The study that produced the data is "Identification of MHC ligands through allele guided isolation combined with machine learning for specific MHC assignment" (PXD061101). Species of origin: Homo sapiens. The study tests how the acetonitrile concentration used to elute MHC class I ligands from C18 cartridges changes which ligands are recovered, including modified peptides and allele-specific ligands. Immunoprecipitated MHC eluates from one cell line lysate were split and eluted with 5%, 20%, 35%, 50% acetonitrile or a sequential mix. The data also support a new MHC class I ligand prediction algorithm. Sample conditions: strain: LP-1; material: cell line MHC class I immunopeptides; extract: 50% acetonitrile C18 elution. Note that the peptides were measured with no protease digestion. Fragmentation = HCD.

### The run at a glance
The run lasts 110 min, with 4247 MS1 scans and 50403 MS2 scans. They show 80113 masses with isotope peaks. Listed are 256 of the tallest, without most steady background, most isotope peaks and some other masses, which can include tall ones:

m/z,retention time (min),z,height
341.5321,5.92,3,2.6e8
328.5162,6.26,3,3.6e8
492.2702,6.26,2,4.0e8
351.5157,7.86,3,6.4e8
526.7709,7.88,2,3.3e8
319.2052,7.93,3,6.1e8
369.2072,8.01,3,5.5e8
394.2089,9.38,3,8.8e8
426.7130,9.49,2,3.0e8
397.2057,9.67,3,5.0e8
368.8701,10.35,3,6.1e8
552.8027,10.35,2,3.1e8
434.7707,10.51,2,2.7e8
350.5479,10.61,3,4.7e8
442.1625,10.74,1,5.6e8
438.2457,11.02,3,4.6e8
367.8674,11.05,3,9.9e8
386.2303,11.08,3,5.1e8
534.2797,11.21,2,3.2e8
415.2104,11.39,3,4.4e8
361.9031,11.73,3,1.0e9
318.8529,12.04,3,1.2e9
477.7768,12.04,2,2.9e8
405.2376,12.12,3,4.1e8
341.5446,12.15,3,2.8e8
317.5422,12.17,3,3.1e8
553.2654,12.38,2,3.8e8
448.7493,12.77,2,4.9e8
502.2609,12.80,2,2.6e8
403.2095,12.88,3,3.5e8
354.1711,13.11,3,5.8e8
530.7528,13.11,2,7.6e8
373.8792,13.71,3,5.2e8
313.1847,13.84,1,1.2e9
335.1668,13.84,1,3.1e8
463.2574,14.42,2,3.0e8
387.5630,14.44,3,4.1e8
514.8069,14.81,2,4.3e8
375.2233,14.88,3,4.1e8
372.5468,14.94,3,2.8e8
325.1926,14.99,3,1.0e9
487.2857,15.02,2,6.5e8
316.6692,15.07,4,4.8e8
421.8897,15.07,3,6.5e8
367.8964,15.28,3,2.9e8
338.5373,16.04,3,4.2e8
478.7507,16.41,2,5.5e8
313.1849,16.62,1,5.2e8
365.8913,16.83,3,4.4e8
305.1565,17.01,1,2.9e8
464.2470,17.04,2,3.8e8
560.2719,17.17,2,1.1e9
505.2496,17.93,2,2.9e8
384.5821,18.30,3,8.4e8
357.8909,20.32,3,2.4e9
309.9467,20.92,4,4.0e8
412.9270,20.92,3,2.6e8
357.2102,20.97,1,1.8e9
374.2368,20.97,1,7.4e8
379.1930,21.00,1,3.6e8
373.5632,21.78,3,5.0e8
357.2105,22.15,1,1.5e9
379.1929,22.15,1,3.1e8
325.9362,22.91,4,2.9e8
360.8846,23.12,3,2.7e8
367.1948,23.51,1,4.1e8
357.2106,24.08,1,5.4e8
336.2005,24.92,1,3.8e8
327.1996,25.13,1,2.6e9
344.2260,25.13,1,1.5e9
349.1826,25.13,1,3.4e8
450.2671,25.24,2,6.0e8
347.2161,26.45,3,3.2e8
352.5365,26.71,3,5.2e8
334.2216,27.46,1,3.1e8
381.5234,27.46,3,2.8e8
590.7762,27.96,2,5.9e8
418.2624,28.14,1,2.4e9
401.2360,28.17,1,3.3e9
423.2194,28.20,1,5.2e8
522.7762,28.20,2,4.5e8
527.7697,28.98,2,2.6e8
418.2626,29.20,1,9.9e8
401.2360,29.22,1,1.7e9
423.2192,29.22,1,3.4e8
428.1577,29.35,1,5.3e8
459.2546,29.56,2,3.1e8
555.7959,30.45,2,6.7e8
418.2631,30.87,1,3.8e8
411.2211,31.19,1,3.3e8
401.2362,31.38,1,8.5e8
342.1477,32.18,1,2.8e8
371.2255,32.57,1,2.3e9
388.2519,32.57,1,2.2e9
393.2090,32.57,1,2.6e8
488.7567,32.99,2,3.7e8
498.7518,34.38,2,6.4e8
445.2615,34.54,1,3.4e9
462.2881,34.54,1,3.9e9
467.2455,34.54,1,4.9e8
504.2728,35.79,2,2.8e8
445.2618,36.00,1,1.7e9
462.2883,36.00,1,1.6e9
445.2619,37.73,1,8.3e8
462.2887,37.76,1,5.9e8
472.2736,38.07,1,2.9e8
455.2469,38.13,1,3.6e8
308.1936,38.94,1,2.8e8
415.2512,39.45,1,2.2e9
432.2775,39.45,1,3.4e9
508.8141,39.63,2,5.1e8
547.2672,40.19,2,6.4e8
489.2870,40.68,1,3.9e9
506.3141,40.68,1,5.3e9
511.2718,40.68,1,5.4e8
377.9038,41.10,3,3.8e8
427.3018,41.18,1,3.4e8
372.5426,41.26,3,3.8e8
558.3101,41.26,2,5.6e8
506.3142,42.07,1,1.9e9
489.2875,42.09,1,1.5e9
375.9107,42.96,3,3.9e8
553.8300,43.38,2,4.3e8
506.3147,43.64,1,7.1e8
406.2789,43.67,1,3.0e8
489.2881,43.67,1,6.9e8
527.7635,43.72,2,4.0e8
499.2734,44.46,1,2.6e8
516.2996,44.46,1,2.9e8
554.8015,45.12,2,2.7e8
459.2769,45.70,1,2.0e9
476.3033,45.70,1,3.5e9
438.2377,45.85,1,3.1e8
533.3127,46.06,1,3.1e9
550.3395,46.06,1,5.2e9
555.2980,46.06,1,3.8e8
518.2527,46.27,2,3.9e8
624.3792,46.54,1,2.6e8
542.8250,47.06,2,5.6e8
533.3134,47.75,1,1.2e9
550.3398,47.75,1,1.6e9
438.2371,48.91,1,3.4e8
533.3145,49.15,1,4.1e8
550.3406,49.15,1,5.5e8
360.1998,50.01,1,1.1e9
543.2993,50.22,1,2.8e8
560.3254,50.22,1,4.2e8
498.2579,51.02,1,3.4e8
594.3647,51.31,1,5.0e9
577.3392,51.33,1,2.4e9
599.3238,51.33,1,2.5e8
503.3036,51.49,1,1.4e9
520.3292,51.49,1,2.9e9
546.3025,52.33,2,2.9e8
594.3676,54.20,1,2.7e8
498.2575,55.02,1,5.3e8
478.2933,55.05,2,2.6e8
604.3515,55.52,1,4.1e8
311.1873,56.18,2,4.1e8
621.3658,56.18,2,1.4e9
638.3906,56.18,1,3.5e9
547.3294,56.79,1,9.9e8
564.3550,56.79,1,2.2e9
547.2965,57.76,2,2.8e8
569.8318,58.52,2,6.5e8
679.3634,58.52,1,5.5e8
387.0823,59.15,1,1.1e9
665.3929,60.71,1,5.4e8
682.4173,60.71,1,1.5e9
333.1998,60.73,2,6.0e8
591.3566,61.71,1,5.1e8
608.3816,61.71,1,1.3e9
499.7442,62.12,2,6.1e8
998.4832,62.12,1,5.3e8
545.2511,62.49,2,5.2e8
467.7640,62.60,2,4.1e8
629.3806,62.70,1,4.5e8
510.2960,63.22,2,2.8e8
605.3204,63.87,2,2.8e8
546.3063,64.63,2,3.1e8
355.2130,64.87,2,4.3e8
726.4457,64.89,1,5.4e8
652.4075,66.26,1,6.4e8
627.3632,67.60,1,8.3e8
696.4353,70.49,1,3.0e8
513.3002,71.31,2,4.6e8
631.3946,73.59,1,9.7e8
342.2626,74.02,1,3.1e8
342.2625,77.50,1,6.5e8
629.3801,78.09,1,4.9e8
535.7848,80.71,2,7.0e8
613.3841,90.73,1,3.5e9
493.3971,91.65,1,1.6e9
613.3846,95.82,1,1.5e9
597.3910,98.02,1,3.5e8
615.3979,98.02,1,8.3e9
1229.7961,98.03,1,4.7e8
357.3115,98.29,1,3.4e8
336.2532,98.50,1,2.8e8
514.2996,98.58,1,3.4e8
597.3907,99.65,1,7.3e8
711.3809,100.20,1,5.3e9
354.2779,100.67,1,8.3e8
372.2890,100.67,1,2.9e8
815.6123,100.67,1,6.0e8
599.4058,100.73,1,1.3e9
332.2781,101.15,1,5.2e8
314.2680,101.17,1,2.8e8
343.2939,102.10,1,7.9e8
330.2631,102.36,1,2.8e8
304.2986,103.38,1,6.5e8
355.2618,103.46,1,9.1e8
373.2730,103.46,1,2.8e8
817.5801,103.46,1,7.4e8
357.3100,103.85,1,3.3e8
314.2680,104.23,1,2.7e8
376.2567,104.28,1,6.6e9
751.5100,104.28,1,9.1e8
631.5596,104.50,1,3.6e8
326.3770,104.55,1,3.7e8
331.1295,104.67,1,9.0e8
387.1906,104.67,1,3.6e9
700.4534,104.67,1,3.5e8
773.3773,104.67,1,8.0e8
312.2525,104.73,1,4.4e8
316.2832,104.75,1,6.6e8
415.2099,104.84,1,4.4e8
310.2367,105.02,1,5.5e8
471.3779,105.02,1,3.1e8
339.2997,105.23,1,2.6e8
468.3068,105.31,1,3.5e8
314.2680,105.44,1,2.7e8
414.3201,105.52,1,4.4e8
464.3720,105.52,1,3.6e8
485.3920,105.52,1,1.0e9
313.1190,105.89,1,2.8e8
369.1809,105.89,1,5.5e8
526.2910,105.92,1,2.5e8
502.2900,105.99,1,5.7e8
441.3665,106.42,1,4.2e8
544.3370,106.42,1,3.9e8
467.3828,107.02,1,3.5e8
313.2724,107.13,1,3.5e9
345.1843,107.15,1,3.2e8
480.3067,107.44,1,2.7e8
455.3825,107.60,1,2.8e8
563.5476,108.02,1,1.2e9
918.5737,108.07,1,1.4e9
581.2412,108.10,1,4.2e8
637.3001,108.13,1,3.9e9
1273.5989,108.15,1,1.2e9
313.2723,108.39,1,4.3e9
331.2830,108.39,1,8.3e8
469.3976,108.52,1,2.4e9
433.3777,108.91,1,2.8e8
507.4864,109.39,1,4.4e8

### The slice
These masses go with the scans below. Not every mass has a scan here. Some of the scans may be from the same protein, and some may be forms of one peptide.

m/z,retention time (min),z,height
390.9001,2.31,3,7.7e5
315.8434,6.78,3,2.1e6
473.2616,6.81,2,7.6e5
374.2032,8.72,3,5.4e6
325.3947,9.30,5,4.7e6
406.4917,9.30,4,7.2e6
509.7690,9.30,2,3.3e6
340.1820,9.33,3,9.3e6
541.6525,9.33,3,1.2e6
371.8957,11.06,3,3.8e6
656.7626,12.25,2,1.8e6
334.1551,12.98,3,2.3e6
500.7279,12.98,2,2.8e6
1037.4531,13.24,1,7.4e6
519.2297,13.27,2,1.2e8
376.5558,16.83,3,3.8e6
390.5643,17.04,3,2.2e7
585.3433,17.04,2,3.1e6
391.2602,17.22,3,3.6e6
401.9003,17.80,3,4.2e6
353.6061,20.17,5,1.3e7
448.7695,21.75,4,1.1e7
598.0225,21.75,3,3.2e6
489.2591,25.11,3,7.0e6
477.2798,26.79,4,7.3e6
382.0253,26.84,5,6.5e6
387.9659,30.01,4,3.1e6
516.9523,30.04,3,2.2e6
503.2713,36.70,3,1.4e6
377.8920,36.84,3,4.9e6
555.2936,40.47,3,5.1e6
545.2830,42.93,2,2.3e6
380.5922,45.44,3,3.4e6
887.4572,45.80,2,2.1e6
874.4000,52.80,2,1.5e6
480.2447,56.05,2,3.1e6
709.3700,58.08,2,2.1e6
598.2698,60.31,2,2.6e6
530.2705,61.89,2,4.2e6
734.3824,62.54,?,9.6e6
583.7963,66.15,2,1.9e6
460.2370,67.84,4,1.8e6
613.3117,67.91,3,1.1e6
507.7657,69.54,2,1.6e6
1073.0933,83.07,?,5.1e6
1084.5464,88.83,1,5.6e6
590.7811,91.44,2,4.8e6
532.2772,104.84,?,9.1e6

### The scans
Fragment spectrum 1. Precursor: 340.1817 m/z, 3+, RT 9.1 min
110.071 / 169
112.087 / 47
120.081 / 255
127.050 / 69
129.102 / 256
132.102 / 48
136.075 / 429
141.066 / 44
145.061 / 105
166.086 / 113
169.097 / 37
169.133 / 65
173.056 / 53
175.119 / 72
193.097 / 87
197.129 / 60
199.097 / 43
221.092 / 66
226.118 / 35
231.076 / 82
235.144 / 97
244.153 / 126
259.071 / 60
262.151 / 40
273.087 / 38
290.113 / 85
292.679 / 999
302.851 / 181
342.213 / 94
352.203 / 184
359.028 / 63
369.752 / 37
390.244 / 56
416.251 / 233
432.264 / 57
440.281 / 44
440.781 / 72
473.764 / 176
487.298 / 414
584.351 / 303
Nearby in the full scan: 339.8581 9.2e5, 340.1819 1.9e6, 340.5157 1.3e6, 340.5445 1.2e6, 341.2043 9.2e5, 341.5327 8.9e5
Peak identities: 175.12 y(1), 262.15 y(2), 390.24 y(3), 487.30 y(4), 244.15 y(4)++, 584.35 y(5), 292.68 y(5)++, 342.21 y(6)++, 173.06 b(2), 145.06 a(2), 169.13 VP-CO internal, 193.10 GY-CO internal, 197.13 VP internal, 221.09 GY internal, 112.09 immonium R-NH3, 136.08 immonium Y
First choice: DGYVPPKSR
Posterior probability: 99%

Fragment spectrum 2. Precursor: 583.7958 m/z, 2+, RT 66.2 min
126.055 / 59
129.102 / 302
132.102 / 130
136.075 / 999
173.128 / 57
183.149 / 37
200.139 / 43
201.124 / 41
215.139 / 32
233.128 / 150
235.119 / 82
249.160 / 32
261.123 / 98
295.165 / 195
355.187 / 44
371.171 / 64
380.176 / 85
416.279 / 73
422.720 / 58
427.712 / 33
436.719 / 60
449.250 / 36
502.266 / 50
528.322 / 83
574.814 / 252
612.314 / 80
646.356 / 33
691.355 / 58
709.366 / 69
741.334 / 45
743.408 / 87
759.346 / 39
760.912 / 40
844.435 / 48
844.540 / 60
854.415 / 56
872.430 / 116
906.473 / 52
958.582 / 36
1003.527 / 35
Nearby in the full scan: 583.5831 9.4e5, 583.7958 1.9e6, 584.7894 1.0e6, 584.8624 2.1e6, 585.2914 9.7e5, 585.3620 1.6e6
Peak identities: 132.10 y(1), 295.17 y(2), 646.36 y(5), 743.41 y(6), 906.47 y(7), 1003.53 y(8), 502.27 y(8)++, 261.12 b(2), 759.35 b(6), 380.18 b(6)++, 872.43 b(7), 436.72 b(7)++, 741.33 b(6)-H2O, 371.17 b(6)-H2O++, 854.42 b(7)-H2O, 427.71 b(7)-H2O++, 233.13 a(2), 844.44 a(7), 215.14 TL internal, 235.12 PH internal, 449.25 PHTL internal, 612.31 PHTLY internal, 709.37 PYPHTL internal, 136.08 immonium Y
First choice: YPYPHTLYL
Posterior probability: 99%

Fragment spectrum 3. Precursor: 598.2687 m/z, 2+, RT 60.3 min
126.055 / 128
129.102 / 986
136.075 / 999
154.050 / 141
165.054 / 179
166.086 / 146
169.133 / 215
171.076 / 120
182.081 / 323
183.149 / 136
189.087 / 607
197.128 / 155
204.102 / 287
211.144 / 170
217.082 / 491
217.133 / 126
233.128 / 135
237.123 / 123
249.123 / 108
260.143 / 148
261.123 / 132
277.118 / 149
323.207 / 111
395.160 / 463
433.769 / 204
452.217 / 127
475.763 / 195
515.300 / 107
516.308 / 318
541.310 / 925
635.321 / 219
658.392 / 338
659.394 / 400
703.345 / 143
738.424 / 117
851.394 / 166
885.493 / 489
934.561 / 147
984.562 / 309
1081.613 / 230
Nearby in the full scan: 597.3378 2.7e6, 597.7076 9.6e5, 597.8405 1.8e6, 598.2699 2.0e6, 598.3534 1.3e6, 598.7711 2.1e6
Peak identities: 182.08 y(1), 703.35 y(5), 217.08 b(2), 851.39 b(7), 189.09 a(2), 136.08 immonium Y
First choice: SEFEMKVYY
Posterior probability: 99%

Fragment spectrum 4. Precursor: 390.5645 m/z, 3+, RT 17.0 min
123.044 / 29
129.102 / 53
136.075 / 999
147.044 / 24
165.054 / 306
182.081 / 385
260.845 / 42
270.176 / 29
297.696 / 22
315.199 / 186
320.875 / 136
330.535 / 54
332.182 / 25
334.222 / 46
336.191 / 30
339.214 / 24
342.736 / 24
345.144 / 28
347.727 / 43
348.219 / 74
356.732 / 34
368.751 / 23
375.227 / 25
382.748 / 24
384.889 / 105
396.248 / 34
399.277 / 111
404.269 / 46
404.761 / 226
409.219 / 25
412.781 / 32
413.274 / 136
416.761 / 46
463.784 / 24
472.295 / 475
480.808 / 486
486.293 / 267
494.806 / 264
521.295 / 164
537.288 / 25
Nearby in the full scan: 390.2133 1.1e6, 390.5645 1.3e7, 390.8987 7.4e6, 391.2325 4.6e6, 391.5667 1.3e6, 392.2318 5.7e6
Peak identities: 182.08 y(1), 345.14 y(2), 521.30 y(8)++, 356.73 b(6)++, 413.27 b(7)++, 494.81 b(8)++, 297.70 b(5)-NH3++, 347.73 b(6)-H2O++, 348.22 b(6)-NH3++, 404.27 b(7)-H2O++, 404.76 b(7)-NH3++, 486.29 b(8)-NH3++, 384.89 precursor-NH3+++, 136.08 immonium Y
First choice: KLRGRTLYY
Posterior probability: 95%

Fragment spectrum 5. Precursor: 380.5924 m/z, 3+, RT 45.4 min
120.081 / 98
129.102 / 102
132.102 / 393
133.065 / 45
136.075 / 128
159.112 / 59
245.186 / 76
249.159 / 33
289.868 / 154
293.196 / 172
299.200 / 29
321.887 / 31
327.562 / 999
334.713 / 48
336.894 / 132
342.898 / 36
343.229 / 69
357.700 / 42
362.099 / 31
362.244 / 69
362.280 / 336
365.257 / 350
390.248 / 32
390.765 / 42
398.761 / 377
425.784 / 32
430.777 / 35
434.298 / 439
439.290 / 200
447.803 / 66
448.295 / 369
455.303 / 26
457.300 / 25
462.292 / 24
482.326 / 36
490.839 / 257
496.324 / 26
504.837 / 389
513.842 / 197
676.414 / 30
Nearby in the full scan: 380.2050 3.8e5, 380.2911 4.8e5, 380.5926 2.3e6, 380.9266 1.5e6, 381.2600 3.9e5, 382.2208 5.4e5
Peak identities: 132.10 y(1), 245.19 y(2), 334.71 b(5)++, 398.76 b(6)++, 448.30 b(7)++, 504.84 b(8)++, 390.25 b(6)-NH3++, 439.29 b(7)-H2O++, 496.32 b(8)-NH3++
First choice: RIRLEKVLL
Posterior probability: 99%

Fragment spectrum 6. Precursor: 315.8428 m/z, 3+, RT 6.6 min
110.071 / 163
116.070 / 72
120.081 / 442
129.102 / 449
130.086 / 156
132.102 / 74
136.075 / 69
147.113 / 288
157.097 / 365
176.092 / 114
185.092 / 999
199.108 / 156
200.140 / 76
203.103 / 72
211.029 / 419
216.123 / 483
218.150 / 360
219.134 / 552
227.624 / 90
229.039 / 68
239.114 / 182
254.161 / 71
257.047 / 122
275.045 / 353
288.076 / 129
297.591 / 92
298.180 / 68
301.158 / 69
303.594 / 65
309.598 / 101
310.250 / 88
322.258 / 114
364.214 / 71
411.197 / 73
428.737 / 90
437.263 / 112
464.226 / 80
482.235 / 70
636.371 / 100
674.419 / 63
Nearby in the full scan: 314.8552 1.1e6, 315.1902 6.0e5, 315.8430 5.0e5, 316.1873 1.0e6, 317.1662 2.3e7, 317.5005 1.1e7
Peak identities: 147.11 y(1), 218.15 y(2), 636.37 y(6), 411.20 b(4), 482.24 b(5), 129.10 y(1)-H2O, 130.09 y(1)-NH3, 200.14 y(2)-H2O, 428.74 y(8)-H2O++, 464.23 b(5)-H2O, 110.07 immonium H, 120.08 immonium F
First choice: ATHTAFVAK
Posterior probability: 99%

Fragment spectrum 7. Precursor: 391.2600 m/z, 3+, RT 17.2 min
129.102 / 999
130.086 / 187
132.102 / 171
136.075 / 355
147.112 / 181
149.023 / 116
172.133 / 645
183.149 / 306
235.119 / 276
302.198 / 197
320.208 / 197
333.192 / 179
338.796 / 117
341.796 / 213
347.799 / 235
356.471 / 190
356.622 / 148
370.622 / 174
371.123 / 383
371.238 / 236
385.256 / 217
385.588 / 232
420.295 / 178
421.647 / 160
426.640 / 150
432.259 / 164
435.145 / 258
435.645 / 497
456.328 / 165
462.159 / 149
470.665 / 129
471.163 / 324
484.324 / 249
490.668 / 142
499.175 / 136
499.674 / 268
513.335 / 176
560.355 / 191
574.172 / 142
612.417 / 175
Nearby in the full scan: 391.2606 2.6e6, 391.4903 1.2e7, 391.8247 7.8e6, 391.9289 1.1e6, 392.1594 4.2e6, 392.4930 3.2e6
Peak identities: 147.11 y(1), 333.19 y(2), 432.26 y(3), 560.36 y(4), 371.24 b(3), 484.32 b(4), 612.42 b(5), 420.30 b(7)++, 513.34 b(8)++, 129.10 y(1)-H2O, 130.09 y(1)-NH3, 456.33 a(4), 385.26 precursor-H2O+++, 385.59 precursor-NH3+++
First choice: RTLLKKVWK
Posterior probability: 99%

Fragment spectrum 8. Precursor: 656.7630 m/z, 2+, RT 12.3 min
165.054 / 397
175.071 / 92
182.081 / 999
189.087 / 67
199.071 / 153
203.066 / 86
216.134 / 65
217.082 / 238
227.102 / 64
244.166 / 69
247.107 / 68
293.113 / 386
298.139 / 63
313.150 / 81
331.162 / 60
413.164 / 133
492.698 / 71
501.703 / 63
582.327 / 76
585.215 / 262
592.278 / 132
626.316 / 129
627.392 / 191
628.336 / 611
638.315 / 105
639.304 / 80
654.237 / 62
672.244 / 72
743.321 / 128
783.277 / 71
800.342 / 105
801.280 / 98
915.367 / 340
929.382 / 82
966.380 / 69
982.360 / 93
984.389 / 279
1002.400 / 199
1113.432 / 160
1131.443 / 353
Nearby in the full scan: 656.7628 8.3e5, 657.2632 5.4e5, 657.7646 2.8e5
Peak identities: 182.08 y(1), 982.36 y(9), 203.07 b(2), 331.16 b(3), 743.32 b(7), 800.34 b(8), 915.37 b(9), 1002.40 b(10), 501.70 b(10)++, 1131.44 b(11), 293.11 y(2)-H2O, 313.15 b(3)-H2O, 984.39 b(10)-H2O, 492.70 b(10)-H2O++, 1113.43 b(11)-H2O, 175.07 a(2), 189.09 SE-CO internal, 199.07 SE-H2O internal, 216.13 SK internal, 217.08 SE internal, 227.10 PE internal, 298.14 PEA internal, 413.16 PEAD internal, 585.22 PEADGD internal
First choice: DSKPEADGDSEY
Posterior probability: 99%

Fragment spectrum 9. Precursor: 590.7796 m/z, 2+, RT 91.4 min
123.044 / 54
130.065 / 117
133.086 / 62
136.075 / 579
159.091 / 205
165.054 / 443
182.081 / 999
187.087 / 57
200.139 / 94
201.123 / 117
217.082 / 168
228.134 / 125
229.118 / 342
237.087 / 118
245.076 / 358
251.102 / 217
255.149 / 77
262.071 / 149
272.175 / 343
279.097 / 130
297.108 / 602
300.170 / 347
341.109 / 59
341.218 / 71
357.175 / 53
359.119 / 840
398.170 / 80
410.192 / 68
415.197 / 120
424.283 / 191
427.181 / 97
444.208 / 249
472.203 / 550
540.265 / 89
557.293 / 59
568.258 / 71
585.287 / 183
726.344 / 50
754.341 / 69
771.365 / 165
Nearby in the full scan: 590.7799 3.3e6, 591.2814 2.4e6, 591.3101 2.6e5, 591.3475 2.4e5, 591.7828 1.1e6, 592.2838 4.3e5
Peak identities: 182.08 y(1), 297.11 y(2), 410.19 y(3), 245.08 b(2), 359.12 b(3), 472.20 b(4), 585.29 b(5), 771.37 b(6), 279.10 y(2)-H2O, 341.11 b(3)-H2O, 568.26 b(5)-NH3, 754.34 b(6)-NH3, 217.08 a(2), 444.21 a(4), 557.29 a(5), 200.14 NI-CO internal, 201.12 LD-CO internal, 228.13 NI internal, 229.12 LD internal, 272.18 LW-CO internal, 300.17 LW internal, 341.22 NIL internal, 357.18 ENI internal, 415.20 WLD internal, 136.08 immonium Y, 159.09 immonium W
First choice: DENILWLDY
Posterior probability: 99%

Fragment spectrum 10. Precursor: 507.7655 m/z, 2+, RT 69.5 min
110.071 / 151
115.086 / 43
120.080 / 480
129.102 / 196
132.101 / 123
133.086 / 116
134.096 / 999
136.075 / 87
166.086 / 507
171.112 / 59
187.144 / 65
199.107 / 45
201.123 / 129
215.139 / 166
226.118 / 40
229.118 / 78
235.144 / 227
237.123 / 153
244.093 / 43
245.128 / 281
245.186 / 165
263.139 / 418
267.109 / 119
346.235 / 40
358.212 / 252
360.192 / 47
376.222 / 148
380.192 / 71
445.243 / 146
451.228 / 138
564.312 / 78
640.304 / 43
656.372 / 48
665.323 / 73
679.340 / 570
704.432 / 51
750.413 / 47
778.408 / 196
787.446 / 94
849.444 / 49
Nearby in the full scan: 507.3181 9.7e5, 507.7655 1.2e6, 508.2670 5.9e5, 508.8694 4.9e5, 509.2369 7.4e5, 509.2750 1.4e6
Peak identities: 166.09 y(1), 237.12 y(2), 267.11 b(2), 380.19 b(3), 451.23 b(4), 226.12 b(4)++, 564.31 b(5), 679.34 b(6), 778.41 b(7), 849.44 b(8), 750.41 a(7), 110.07 immonium H, 120.08 immonium F
First choice: HEIAIDVAF
Posterior probability: 99%

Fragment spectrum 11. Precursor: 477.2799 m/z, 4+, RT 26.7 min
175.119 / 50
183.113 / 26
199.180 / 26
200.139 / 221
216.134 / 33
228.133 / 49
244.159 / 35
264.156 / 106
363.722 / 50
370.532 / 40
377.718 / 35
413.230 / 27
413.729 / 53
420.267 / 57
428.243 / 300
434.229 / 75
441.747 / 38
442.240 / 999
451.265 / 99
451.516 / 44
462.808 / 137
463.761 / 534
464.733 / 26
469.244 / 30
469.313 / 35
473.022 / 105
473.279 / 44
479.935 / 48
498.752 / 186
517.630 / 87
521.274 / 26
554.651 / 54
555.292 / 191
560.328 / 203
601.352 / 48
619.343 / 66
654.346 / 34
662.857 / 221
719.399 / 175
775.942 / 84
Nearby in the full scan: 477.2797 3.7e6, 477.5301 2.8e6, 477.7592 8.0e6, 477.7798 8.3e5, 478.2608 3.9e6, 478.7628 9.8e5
Peak identities: 175.12 y(1), 244.16 y(4)++, 434.23 y(7)++, 498.75 y(8)++, 555.29 y(9)++, 370.53 y(9)+++, 619.34 y(10)++, 413.23 y(10)+++, 662.86 y(11)++, 442.24 y(11)+++, 719.40 y(12)++, 479.94 y(12)+++, 775.94 y(13)++, 517.63 y(13)+++, 560.33 y(14)+++, 228.13 b(2), 469.31 b(4), 654.35 y(11)-NH3++, 200.14 a(2), 473.02 precursor-NH3++++, 216.13 SK internal
First choice: NIKIISKIENHEGVRR
Posterior probability: 99%

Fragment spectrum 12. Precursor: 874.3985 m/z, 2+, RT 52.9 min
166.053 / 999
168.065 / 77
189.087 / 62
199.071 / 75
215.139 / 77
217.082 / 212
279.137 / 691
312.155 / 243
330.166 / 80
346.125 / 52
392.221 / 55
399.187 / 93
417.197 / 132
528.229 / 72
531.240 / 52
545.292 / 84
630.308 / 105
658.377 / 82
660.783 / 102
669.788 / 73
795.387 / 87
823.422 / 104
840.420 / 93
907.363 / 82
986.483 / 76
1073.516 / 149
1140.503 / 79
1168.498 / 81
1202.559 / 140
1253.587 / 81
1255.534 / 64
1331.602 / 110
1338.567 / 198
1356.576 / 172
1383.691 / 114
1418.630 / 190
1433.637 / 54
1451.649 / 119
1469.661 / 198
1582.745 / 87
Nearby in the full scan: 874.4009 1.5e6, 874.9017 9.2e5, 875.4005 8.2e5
Peak identities: 166.05 y(1), 279.14 y(2), 392.22 y(3), 823.42 y(7), 986.48 y(8), 1073.52 y(9), 1202.56 y(10), 1331.60 y(11), 1418.63 y(12), 217.08 b(2), 330.17 b(3), 417.20 b(4), 1168.50 b(10), 1255.53 b(11), 1356.58 b(12), 1469.66 b(13), 1582.75 b(14), 215.14 y(2)-CH4SO, 199.07 b(2)-H2O, 312.16 b(3)-H2O, 399.19 b(4)-H2O, 528.23 b(5)-H2O, 907.36 b(8)-H2O, 1338.57 b(12)-H2O, 669.79 b(12)-H2O++, 1451.65 b(13)-H2O, 189.09 a(2), 1140.50 a(10), 346.13 SEE internal
First choice: DTLSEESYKDSTLIM[Oxidation]
Posterior probability: 99%

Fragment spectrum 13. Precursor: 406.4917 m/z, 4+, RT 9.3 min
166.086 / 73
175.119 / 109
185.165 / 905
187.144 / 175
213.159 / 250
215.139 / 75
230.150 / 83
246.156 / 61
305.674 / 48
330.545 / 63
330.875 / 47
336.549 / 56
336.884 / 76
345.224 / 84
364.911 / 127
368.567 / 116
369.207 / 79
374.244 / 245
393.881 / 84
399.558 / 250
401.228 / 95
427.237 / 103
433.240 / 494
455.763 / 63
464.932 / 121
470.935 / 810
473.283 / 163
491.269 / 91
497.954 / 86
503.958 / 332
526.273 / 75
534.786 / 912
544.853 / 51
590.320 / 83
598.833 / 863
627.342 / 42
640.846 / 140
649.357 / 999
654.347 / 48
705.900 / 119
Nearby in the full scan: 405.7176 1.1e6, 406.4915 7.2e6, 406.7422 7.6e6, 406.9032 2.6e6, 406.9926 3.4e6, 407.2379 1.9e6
Peak identities: 175.12 y(1), 246.16 y(2), 345.22 y(3), 473.28 y(4), 305.67 y(5)++, 491.27 y(9)++, 534.79 y(10)++, 598.83 y(11)++, 399.56 y(11)+++, 649.36 y(12)++, 433.24 y(12)+++, 705.90 y(13)++, 470.94 y(13)+++, 503.96 y(14)+++, 213.16 b(2), 526.27 y(10)-NH3++, 590.32 y(11)-NH3++, 640.85 y(12)-NH3++, 185.17 a(2), 187.14 LT-CO internal, 215.14 LT internal, 230.15 TK internal
First choice: IVLTKSGRSAHQVAR
Posterior probability: 99%

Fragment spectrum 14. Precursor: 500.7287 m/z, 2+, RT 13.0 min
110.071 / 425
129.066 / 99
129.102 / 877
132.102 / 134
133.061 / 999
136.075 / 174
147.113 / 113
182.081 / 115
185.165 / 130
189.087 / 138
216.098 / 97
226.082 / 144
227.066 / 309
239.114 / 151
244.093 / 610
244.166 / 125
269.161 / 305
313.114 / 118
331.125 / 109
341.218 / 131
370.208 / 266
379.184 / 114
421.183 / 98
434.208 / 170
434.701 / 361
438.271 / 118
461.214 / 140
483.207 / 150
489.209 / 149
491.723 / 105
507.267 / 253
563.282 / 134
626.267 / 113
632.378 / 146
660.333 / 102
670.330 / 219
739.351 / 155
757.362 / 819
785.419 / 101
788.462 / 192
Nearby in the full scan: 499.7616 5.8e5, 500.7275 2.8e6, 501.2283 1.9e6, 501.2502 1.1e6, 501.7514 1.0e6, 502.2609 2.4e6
Peak identities: 132.10 y(1), 269.16 y(2), 370.21 y(3), 507.27 y(4), 670.33 y(5), 757.36 y(6), 379.18 y(6)++, 244.09 b(2), 331.13 b(3), 739.35 y(6)-H2O, 434.21 y(7)-H2O++, 434.70 y(7)-NH3++, 226.08 b(2)-H2O, 227.07 b(2)-NH3, 313.11 b(3)-H2O, 216.10 a(2), 491.72 precursor-H2O++, 239.11 HT internal, 489.21 SYHT internal, 110.07 immonium H, 136.08 immonium Y
First choice: DQSYHTHL
Posterior probability: 99%

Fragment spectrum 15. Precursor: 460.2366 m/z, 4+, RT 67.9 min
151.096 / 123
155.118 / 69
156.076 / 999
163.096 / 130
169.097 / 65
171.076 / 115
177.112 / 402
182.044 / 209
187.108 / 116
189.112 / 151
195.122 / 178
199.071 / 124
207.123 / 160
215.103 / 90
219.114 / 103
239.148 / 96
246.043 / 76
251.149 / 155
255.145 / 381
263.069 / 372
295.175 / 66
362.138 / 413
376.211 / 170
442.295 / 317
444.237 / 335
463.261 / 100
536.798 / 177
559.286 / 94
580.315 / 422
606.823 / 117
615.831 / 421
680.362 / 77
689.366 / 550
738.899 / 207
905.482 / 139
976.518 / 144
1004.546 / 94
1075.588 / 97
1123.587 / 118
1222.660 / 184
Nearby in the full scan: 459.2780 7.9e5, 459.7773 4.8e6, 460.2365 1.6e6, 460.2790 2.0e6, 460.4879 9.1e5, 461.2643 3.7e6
Peak identities: 156.08 y(1), 255.15 y(2), 463.26 y(8)++, 536.80 y(9)++, 580.32 y(10)++, 615.83 y(11)++, 689.37 y(12)++, 738.90 y(13)++, 215.10 b(2), 362.14 b(3), 606.82 y(11)-H2O++, 680.36 y(12)-H2O++, 187.11 a(2), 444.24 precursor-CH4SO++++, 219.11 FA internal, 263.07 DM[Oxidation] internal
First choice: VDM[Oxidation]VFASFIRKASDVH
Posterior probability: 99%

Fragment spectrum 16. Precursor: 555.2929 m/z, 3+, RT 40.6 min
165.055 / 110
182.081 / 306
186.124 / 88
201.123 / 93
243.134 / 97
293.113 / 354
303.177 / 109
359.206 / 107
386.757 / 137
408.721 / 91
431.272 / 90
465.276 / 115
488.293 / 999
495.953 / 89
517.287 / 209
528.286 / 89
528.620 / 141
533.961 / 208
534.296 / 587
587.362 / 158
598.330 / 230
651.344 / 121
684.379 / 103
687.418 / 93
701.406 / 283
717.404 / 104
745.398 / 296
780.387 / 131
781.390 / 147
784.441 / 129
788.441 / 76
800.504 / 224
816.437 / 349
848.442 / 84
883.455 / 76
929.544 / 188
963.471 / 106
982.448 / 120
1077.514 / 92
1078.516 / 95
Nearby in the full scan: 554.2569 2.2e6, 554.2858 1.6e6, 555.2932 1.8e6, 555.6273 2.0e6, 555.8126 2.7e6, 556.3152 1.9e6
Peak identities: 303.18 y(3), 431.27 y(4), 488.29 y(5), 587.36 y(6), 701.41 y(7), 848.44 y(8), 598.33 b(5), 745.40 b(6), 816.44 b(7), 408.72 b(7)++, 963.47 b(8), 1077.51 b(9), 684.38 y(7)-NH3, 784.44 y(8)-CH4SO, 201.12 a(2), 717.40 a(6), 788.44 a(7), 533.96 precursor-CH4SO+++, 186.12 GK internal, 517.29 RVNF internal, 1078.52 b(9) isotope
First choice: DLRVNFAM[Oxidation]NVGKARG
Posterior probability: 99%

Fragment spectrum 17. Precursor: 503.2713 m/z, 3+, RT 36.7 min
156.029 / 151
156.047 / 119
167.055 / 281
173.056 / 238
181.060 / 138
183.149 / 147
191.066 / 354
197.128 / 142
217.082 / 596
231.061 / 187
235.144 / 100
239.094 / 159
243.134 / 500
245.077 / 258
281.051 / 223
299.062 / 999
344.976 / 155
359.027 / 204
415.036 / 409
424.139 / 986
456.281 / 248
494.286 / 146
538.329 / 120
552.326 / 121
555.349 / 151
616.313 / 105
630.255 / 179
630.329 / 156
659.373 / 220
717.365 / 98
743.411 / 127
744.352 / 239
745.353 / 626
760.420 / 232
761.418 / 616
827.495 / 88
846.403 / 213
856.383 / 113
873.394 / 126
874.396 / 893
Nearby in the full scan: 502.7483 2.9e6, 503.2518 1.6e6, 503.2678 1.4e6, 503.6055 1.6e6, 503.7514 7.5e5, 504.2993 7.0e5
Peak identities: 191.07 y(2), 456.28 b(4), 555.35 b(5), 827.50 b(8), 552.33 b(10)++, 659.37 b(12)++, 173.06 y(2)-H2O
First choice: KVVEVGSKIYVDDG
Posterior probability: 90%

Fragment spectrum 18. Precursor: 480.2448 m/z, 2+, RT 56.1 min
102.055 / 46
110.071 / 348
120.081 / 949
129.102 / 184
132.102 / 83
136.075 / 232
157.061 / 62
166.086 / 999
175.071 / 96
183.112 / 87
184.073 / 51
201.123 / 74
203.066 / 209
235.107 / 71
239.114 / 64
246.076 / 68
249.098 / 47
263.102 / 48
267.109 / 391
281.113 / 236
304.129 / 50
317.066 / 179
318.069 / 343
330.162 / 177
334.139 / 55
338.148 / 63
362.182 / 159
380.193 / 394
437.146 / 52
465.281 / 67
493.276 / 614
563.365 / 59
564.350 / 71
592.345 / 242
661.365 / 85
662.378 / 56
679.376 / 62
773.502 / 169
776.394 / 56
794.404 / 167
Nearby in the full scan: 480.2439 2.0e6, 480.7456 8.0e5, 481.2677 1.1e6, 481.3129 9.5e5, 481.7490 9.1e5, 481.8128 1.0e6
Peak identities: 166.09 y(1), 281.11 y(2), 267.11 b(2), 380.19 b(3), 493.28 b(4), 592.35 b(5), 679.38 b(6), 794.40 b(7), 263.10 y(2)-H2O, 249.10 b(2)-H2O, 362.18 b(3)-H2O, 661.37 b(6)-H2O, 776.39 b(7)-H2O, 239.11 a(2), 465.28 a(4), 564.35 a(5), 175.07 SD-CO internal, 203.07 SD internal, 102.06 immonium E, 110.07 immonium H, 120.08 immonium F
First choice: HEILVSDF
Posterior probability: 99%

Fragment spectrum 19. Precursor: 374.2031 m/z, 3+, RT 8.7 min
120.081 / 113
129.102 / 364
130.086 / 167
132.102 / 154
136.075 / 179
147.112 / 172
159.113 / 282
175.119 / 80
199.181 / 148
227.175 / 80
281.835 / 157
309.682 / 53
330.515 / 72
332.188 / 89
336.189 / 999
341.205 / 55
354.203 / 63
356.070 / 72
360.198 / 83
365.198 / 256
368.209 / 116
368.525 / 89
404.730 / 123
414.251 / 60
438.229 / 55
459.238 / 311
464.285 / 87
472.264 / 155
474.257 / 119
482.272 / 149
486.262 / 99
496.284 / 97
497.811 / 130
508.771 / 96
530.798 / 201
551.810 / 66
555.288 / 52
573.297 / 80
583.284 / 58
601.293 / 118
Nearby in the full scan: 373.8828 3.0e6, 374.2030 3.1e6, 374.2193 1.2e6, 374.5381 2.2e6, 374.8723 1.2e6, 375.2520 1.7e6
Peak identities: 175.12 y(1), 360.20 y(3), 332.19 y(5)++, 438.23 b(7)++, 459.24 y(7)-NH3++, 508.77 y(8)-NH3++, 159.11 a(2), 368.53 precursor-NH3+++, 120.08 immonium F
First choice: SVRDRFNAR
Posterior probability: 98%

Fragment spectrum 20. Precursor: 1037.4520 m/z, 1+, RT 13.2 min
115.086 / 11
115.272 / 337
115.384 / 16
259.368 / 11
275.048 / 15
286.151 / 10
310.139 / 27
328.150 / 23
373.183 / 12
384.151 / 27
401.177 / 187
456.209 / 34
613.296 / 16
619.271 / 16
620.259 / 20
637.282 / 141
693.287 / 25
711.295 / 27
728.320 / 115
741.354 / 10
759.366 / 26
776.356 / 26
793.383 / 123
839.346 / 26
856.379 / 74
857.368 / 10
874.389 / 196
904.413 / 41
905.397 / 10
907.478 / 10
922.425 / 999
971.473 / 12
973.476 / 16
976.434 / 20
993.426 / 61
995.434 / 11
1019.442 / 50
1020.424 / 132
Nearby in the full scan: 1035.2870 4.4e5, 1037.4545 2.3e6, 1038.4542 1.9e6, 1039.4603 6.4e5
Peak identities: 310.14 y(2), 637.28 y(5), 793.38 y(6), 922.43 y(7), 401.18 b(3), 728.32 b(6), 856.38 b(7), 619.27 y(5)-H2O, 620.26 y(5)-NH3, 776.36 y(6)-NH3, 904.41 y(7)-H2O, 905.40 y(7)-NH3, 711.30 b(6)-NH3, 839.35 b(7)-NH3, 373.18 a(3), 1019.44 precursor-H2O, 1020.42 precursor-NH3, 286.15 ER internal, 328.15 PTE internal, 456.21 PTEQ internal
First choice: DERPTEQY
Posterior probability: 99%

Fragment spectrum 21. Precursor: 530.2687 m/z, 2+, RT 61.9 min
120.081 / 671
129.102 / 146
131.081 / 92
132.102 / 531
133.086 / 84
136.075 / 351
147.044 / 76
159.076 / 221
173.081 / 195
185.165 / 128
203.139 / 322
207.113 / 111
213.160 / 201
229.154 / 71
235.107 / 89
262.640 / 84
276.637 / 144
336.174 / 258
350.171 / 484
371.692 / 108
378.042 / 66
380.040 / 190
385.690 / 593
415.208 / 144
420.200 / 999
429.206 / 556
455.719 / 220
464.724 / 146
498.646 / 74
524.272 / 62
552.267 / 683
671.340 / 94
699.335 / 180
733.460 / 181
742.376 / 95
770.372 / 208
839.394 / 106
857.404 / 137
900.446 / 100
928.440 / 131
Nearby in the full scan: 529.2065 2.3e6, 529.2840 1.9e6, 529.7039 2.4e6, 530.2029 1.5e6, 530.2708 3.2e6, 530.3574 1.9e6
Peak identities: 132.10 y(1), 203.14 y(2), 415.21 b(3), 552.27 b(4), 276.64 b(4)++, 699.34 b(5), 350.17 b(5)++, 770.37 b(6), 385.69 b(6)++, 857.40 b(7), 429.21 b(7)++, 928.44 b(8), 464.72 b(8)++, 839.39 b(7)-H2O, 420.20 b(7)-H2O++, 455.72 b(8)-H2O++, 524.27 a(4), 671.34 a(5), 742.38 a(6), 900.45 a(8), 131.08 AS-CO internal, 159.08 AS internal, 120.08 immonium F
First choice: [Gln->pyro-Glu]-QRFHFASAL
Posterior probability: 90%

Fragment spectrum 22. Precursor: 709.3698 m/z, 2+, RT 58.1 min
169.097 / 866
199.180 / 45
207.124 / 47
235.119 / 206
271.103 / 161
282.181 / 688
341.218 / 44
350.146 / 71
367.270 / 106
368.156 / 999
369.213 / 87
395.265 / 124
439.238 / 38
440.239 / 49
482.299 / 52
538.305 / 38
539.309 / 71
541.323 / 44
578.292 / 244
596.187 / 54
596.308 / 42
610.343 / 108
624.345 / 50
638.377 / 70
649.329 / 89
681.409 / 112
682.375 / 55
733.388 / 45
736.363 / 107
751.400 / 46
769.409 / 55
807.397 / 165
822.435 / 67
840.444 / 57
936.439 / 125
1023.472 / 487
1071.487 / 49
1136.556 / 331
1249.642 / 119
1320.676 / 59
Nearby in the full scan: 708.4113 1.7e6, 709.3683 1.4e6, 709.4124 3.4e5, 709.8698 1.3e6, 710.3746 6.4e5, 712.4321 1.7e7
Peak identities: 271.10 y(2), 368.16 y(3), 578.29 y(5), 649.33 y(6), 736.36 y(7), 807.40 y(8), 936.44 y(9), 1023.47 y(10), 1136.56 y(11), 1249.64 y(12), 1320.68 y(13), 169.10 b(2), 282.18 b(3), 395.27 b(4), 482.30 b(5), 682.38 b(7), 769.41 b(8), 840.44 b(9), 350.15 y(3)-H2O, 751.40 b(8)-H2O, 822.44 b(9)-H2O, 367.27 a(4), 207.12 PH-CO internal, 235.12 PH internal, 369.21 SAPI internal
First choice: PAILSEASAPIPHD
Posterior probability: 99%

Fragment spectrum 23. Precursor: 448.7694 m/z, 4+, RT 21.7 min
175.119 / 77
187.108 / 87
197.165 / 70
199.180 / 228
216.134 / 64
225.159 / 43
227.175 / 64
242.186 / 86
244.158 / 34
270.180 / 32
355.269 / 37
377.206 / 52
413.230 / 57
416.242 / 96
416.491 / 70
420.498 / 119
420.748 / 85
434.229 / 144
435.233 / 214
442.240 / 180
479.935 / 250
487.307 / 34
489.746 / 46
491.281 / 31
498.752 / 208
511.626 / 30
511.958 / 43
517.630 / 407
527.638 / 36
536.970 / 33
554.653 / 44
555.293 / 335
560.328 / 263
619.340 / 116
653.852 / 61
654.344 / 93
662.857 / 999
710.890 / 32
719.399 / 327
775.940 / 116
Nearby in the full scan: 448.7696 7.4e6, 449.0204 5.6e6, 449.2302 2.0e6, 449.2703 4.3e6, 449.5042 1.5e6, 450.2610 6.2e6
Relative to scan 11, this peptide measures about 114.04 Da lighter. Shared peaks include scan 11's y(10)+++, y(11)++, y(11)+++, y(12)++, y(12)+++, y(13)++, y(13)+++ and y(14)+++. Moved by the same mass: scan 11's b(4) to 355.27 (b(3) here).
Peak identities: 175.12 y(1), 487.31 y(4), 244.16 y(4)++, 377.21 y(6)++, 434.23 y(7)++, 498.75 y(8)++, 555.29 y(9)++, 619.34 y(10)++, 413.23 y(10)+++, 662.86 y(11)++, 442.24 y(11)+++, 719.40 y(12)++, 479.94 y(12)+++, 775.94 y(13)++, 517.63 y(13)+++, 560.33 y(14)+++, 420.50 y(14)++++, 242.19 b(2), 355.27 b(3), 489.75 y(8)-H2O++, 653.85 y(11)-H2O++, 654.34 y(11)-NH3++, 710.89 y(12)-NH3++, 225.16 b(2)-NH3, 199.18 II-CO internal, 216.13 SK internal, 227.18 II internal, 420.75 y(14)++++ isotope
First choice: IKIISKIENHEGVRR
Posterior probability: 99%

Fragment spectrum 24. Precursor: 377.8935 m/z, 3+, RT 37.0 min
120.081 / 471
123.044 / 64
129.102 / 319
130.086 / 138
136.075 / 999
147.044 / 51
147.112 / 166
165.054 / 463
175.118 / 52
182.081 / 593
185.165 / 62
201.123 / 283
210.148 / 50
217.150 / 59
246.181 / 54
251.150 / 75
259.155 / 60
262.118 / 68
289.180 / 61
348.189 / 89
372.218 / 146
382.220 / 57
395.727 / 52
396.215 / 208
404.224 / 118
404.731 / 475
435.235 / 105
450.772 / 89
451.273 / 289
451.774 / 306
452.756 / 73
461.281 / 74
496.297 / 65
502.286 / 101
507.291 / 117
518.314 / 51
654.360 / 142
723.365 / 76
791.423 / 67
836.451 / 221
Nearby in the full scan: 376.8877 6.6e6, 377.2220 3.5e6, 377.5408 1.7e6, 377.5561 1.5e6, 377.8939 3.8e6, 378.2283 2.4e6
Peak identities: 147.11 y(1), 246.18 y(2), 507.29 y(4), 654.36 y(5), 791.42 y(6), 396.22 y(6)++, 452.76 y(7)++, 502.29 y(8)++, 129.10 y(1)-H2O, 130.09 y(1)-NH3, 461.28 b(4)-NH3, 435.24 b(7)-NH3++, 372.22 precursor-NH3+++, 120.08 immonium F
First choice: KVLHFFNVK
Posterior probability: 99%

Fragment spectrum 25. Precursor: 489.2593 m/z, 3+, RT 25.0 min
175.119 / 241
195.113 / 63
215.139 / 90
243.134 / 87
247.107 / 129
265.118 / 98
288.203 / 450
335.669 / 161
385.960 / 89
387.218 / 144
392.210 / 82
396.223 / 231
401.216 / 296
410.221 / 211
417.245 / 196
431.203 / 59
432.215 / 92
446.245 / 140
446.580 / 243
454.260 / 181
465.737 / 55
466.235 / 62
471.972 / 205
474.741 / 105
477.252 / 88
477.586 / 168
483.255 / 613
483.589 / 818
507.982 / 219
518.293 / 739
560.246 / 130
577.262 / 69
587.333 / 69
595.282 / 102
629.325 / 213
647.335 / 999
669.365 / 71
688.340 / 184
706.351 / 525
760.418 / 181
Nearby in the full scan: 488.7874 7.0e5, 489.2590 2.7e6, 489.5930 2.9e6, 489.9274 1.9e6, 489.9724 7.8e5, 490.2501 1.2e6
Peak identities: 175.12 y(1), 288.20 y(2), 417.25 y(3), 518.29 y(4), 647.34 y(5), 760.42 y(6), 587.33 y(9)++, 446.25 y(10)+++, 706.35 b(5), 410.22 b(6)++, 474.74 b(7)++, 629.33 y(5)-H2O, 431.20 b(3)-H2O, 560.25 b(4)-H2O, 688.34 b(5)-H2O, 401.22 b(6)-H2O++, 465.74 b(7)-H2O++, 265.12 a(2), 483.26 precursor-H2O+++, 215.14 IE-CO internal, 243.13 IE internal, 466.24 b(7)-H2O++ isotope, 483.59 precursor-H2O+++ isotope
First choice: EYREKIETELR
Posterior probability: 99%

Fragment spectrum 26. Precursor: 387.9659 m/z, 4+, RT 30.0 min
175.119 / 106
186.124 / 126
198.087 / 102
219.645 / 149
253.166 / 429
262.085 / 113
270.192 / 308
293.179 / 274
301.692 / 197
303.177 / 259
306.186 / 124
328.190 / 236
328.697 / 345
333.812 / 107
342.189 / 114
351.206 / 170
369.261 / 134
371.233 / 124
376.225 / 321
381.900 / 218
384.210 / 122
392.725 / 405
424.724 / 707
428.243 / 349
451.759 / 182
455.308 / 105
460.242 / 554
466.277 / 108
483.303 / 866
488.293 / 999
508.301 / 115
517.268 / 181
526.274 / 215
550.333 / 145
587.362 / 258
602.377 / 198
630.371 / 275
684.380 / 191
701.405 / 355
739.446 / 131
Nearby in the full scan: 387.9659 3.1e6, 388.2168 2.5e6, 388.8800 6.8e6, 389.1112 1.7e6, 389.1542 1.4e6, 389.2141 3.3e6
Against scan 16, the neutral mass is about 115.02 Da lighter. Recurring here: scan 16's y(3), y(5) and y(6). Shifted by that mass, divided by the ion's charge: that scan's b(5) to 483.30 (b(4) here), b(6) to 630.37 (b(5) here), b(7) to 701.41 (b(6) here), b(7)++ to 351.21 (b(6)++ here).
Peak identities: 303.18 y(3), 488.29 y(5), 587.36 y(6), 460.24 y(9)++, 270.19 b(2), 369.26 b(3), 483.30 b(4), 630.37 b(5), 701.41 b(6), 351.21 b(6)++, 424.72 b(7)++, 428.24 y(9)-CH4SO++, 253.17 b(2)-NH3, 466.28 b(4)-NH3, 684.38 b(6)-NH3, 455.31 a(4), 602.38 a(5), 186.12 GK internal, 262.09 M[Oxidation]N internal
First choice: LRVNFAM[Oxidation]NVGKARG
Posterior probability: 99%

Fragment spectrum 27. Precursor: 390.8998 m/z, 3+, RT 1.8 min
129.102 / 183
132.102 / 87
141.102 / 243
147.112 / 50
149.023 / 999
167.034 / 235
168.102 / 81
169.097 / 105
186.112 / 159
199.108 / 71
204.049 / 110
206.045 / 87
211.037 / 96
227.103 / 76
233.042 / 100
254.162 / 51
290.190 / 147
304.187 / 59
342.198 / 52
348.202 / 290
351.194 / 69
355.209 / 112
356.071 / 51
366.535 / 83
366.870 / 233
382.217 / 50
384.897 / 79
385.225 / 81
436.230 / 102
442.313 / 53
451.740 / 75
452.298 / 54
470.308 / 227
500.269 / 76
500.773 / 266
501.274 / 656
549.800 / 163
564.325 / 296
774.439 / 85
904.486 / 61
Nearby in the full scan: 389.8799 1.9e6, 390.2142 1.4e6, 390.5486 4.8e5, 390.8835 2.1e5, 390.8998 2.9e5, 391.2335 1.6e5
Peak identities: 147.11 y(1), 564.33 y(5), 351.19 y(6)++, 470.31 b(4), 304.19 b(5)++, 129.10 y(1)-H2O, 452.30 b(4)-H2O, 442.31 a(4), 384.90 precursor-H2O+++, 385.23 precursor-NH3+++
First choice: RILSHGGFRK
Posterior probability: 90%

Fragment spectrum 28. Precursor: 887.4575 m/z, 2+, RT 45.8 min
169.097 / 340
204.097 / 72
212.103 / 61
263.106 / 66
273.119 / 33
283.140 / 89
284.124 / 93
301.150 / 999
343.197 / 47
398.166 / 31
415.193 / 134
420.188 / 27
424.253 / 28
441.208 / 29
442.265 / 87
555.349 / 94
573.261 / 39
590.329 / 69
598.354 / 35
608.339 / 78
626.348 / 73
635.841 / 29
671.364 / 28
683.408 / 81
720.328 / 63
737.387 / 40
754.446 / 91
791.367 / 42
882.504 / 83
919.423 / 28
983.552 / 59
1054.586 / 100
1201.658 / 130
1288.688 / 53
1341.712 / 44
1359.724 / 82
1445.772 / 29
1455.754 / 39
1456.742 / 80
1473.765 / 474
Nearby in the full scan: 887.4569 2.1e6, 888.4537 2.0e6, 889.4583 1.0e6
Peak identities: 204.10 y(2), 301.15 y(3), 415.19 y(4), 573.26 y(6), 720.33 y(7), 791.37 y(8), 343.20 b(3), 442.27 b(4), 555.35 b(5), 683.41 b(6), 754.45 b(7), 882.50 b(8), 983.55 b(9), 1054.59 b(10), 1201.66 b(11), 1288.69 b(12), 1359.72 b(13), 1473.77 b(14), 737.39 b(14)++, 283.14 y(3)-H2O, 284.12 y(3)-NH3, 398.17 y(4)-NH3, 424.25 b(4)-H2O, 635.84 b(12)-H2O++, 1341.71 b(13)-H2O, 671.36 b(13)-H2O++, 1455.75 b(14)-H2O, 1456.74 b(14)-NH3, 1445.77 a(14), 169.10 PA internal, 212.10 NP internal, 273.12 SAN internal, 420.19 FSAN internal
First choice: VDKVIQAQTAFSANPAN
Posterior probability: 99%

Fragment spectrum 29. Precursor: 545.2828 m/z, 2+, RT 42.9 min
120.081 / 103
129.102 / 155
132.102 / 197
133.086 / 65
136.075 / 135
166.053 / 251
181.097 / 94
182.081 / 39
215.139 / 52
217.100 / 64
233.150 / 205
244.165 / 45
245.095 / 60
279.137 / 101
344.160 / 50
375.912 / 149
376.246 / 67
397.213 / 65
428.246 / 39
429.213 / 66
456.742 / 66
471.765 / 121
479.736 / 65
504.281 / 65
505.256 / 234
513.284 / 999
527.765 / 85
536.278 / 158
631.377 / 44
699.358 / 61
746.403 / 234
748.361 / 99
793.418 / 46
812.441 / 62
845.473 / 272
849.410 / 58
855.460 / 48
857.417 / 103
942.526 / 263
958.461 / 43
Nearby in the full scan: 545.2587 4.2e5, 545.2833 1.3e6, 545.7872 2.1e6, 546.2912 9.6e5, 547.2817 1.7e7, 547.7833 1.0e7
Peak identities: 132.10 y(1), 233.15 y(2), 631.38 y(5), 746.40 y(6), 845.47 y(7), 942.53 y(8), 471.77 y(8)++, 245.10 b(2), 344.16 b(3), 857.42 b(7), 429.21 b(7)++, 958.46 b(8), 479.74 b(8)++, 215.14 y(2)-H2O, 181.10 b(2)-CH4SO, 793.42 b(7)-CH4SO, 217.10 a(2), 513.28 precursor-CH4SO++, 536.28 precursor-H2O++
First choice: M[Oxidation]PVDRLETL
Posterior probability: 99%

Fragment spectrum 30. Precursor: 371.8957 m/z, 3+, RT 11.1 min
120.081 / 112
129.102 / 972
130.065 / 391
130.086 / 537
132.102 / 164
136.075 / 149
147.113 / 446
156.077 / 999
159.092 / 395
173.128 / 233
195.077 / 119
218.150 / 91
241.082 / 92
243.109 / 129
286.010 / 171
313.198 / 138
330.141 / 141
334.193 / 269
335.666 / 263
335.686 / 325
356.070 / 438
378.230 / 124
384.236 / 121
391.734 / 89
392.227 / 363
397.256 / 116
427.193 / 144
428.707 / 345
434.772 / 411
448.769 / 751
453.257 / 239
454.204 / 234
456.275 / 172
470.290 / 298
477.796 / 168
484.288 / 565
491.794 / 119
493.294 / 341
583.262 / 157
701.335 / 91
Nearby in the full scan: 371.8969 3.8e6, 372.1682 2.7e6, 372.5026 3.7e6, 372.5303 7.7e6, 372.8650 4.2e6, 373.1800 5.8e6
Peak identities: 147.11 y(1), 218.15 y(2), 335.69 b(5)++, 392.23 b(6)++, 448.77 b(7)++, 484.29 b(8)++, 129.10 y(1)-H2O, 130.09 y(1)-NH3, 470.29 y(8)-H2O++, 120.08 b(2)-NH3++
First choice: RVREEILAK
Posterior probability: 99%

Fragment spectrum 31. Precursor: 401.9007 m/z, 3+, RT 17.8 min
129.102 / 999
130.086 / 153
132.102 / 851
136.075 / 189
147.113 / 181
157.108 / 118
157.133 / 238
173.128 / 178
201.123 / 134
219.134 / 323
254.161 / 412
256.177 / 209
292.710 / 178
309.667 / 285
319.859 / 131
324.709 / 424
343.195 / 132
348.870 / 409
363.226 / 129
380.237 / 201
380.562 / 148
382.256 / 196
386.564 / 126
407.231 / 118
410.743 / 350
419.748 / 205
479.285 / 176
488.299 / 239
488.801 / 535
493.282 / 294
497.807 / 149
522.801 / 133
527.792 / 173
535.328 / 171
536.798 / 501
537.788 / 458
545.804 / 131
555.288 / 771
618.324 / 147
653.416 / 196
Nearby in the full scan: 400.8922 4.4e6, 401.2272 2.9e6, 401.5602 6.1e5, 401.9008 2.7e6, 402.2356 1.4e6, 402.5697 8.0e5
Peak identities: 132.10 y(1), 219.13 y(2), 254.16 b(2), 382.26 b(3), 419.75 b(7)++, 493.28 b(8)++, 536.80 b(9)++, 201.12 y(2)-H2O, 410.74 b(7)-H2O++, 527.79 b(9)-H2O++
First choice: RPKQEKAFSL
Posterior probability: 99%

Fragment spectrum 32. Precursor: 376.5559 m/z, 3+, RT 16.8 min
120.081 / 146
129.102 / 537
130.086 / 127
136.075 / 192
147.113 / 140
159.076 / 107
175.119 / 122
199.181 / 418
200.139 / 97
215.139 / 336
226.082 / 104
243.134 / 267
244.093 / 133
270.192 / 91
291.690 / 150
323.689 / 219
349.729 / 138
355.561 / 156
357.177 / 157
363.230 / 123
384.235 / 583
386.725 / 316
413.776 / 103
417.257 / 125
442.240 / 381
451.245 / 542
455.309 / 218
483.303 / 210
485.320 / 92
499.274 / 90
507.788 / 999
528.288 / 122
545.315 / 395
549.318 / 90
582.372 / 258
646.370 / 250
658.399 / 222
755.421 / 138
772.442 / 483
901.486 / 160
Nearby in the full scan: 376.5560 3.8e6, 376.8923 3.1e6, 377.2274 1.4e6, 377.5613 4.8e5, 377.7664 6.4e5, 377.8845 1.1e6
Peak identities: 147.11 y(1), 417.26 y(3), 545.32 y(4), 658.40 y(5), 772.44 y(6), 386.73 y(6)++, 901.49 y(7), 451.25 y(7)++, 507.79 y(8)++, 129.10 y(1)-H2O, 130.09 y(1)-NH3, 528.29 y(4)-NH3, 755.42 y(6)-NH3, 442.24 y(7)-H2O++, 499.27 y(8)-NH3++, 199.18 a(2), 215.14 LE-CO internal, 226.08 EN-H2O internal, 243.13 LE internal, 244.09 EN internal, 357.18 LEN internal
First choice: ILENIQRNK
Posterior probability: 99%
Probably co-isolated: RINVPM[Oxidation]VRK [z=3] - 270.19 b(2), 384.24 b(3), 483.30 b(4), 549.32 y(4), 646.37 y(5)

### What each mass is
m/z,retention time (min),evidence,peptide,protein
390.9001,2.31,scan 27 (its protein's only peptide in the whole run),RILSHGGFRK,ILF2 (rests on one peptide)
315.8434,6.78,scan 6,ATHTAFVAK,TMPO
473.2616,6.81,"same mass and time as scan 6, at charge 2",ATHTAFVAK,TMPO
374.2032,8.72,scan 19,SVRDRFNAR,ANKRD12 (or a close relative)
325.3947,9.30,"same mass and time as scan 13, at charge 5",IVLTKSGRSAHQVAR,PKM
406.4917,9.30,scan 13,IVLTKSGRSAHQVAR,PKM
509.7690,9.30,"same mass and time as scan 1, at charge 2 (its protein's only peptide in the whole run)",DGYVPPKSR,CORO1A (rests on one peptide)
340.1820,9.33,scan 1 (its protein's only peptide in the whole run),DGYVPPKSR,CORO1A (rests on one peptide)
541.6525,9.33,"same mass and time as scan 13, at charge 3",IVLTKSGRSAHQVAR,PKM
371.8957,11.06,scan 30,RVREEILAK,XRN2
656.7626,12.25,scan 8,DSKPEADGDSEY,ZNF609
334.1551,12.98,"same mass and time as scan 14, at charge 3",DQSYHTHL,ZNF609
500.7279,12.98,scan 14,DQSYHTHL,ZNF609
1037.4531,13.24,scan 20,DERPTEQY,PSMC3
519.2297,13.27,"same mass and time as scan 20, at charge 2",DERPTEQY,PSMC3
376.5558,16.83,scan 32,ILENIQRNK,ERCC2
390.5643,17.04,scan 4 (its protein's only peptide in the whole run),KLRGRTLYY,DGKH (or a close relative) (rests on one peptide)
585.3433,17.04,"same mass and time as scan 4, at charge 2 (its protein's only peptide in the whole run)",KLRGRTLYY,DGKH (or a close relative) (rests on one peptide)
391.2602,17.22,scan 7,RTLLKKVWK,POC5
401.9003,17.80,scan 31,RPKQEKAFSL,MTDH
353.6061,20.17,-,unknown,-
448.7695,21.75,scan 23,IKIISKIENHEGVRR,PKM
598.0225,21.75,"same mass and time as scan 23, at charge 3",IKIISKIENHEGVRR,PKM
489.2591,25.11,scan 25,EYREKIETELR,YWHAZ
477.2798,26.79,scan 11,NIKIISKIENHEGVRR,PKM
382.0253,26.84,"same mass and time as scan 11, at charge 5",NIKIISKIENHEGVRR,PKM
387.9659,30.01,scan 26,LRVNFAM[Oxidation]NVGKARG,PKM
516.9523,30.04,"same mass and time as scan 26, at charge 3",LRVNFAM[Oxidation]NVGKARG,PKM
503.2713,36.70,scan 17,KVVEVGSKIYVDDG,PKM
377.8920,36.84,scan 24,KVLHFFNVK,SEC24D
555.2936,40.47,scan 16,DLRVNFAM[Oxidation]NVGKARG,PKM
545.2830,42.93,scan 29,M[Oxidation]PVDRLETL,ANKRD12
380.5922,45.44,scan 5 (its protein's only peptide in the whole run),RIRLEKVLL,MRPL21 (rests on one peptide)
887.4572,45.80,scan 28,VDKVIQAQTAFSANPAN,SDCBP
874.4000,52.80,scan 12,DTLSEESYKDSTLIM[Oxidation],YWHAZ (or a close relative)
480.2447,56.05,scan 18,HEILVSDF,POC5
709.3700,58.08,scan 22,PAILSEASAPIPHD,SDCBP
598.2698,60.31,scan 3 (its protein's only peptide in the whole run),SEFEMKVYY,C6orf120 (rests on one peptide)
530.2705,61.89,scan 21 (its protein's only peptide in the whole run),[Gln->pyro-Glu]-QRFHFASAL,ATP13A1 (rests on one peptide)
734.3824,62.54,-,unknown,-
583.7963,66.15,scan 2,YPYPHTLYL,MRPL37
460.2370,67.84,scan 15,VDM[Oxidation]VFASFIRKASDVH,PKM
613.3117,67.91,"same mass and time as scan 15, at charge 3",VDM[Oxidation]VFASFIRKASDVH,PKM
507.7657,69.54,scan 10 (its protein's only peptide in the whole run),HEIAIDVAF,RADX (rests on one peptide)
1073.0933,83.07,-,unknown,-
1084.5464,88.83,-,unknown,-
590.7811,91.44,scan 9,DENILWLDY,PKM
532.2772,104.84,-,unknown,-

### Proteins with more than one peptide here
- Scans 7 and 18: 2 peptides of Centrosomal protein POC5 (POC5, Q8NA72). These scans cover residues 142-149 and 278-286 of its 575 residues.
- Scans 8 and 14: 2 peptides of Zinc finger protein 609 (ZNF609, O15014). These scans cover residues 524-535 and 987-994 of its 1411 residues.
- Scans 9, 11, 13, 15, 16, 17, 23 and 26: 8 peptides of Pyruvate kinase PKM (PKM, P14618). These scans cover residues 153-161, 166-179, 237-252, 264-279, 429-443 and 487-501 of its 531 residues.
- Scans 12 and 25: 2 peptides of 14-3-3 protein zeta/delta (YWHAZ, P63104). These scans cover residues 81-91 and 204-218 of its 245 residues. 1 of the peptides could also come from a close relative.
- Scans 19 and 29: 2 peptides of Ankyrin repeat domain-containing protein 12 (ANKRD12, Q6UB98). These scans cover residues 1421-1429 and 1976-1984 of its 2062 residues. 1 of the peptides could also come from a close relative.
- Scans 22 and 28: 2 peptides of Syntenin-1 (SDCBP, O00560). These scans cover residues 12-42 of its 298 residues.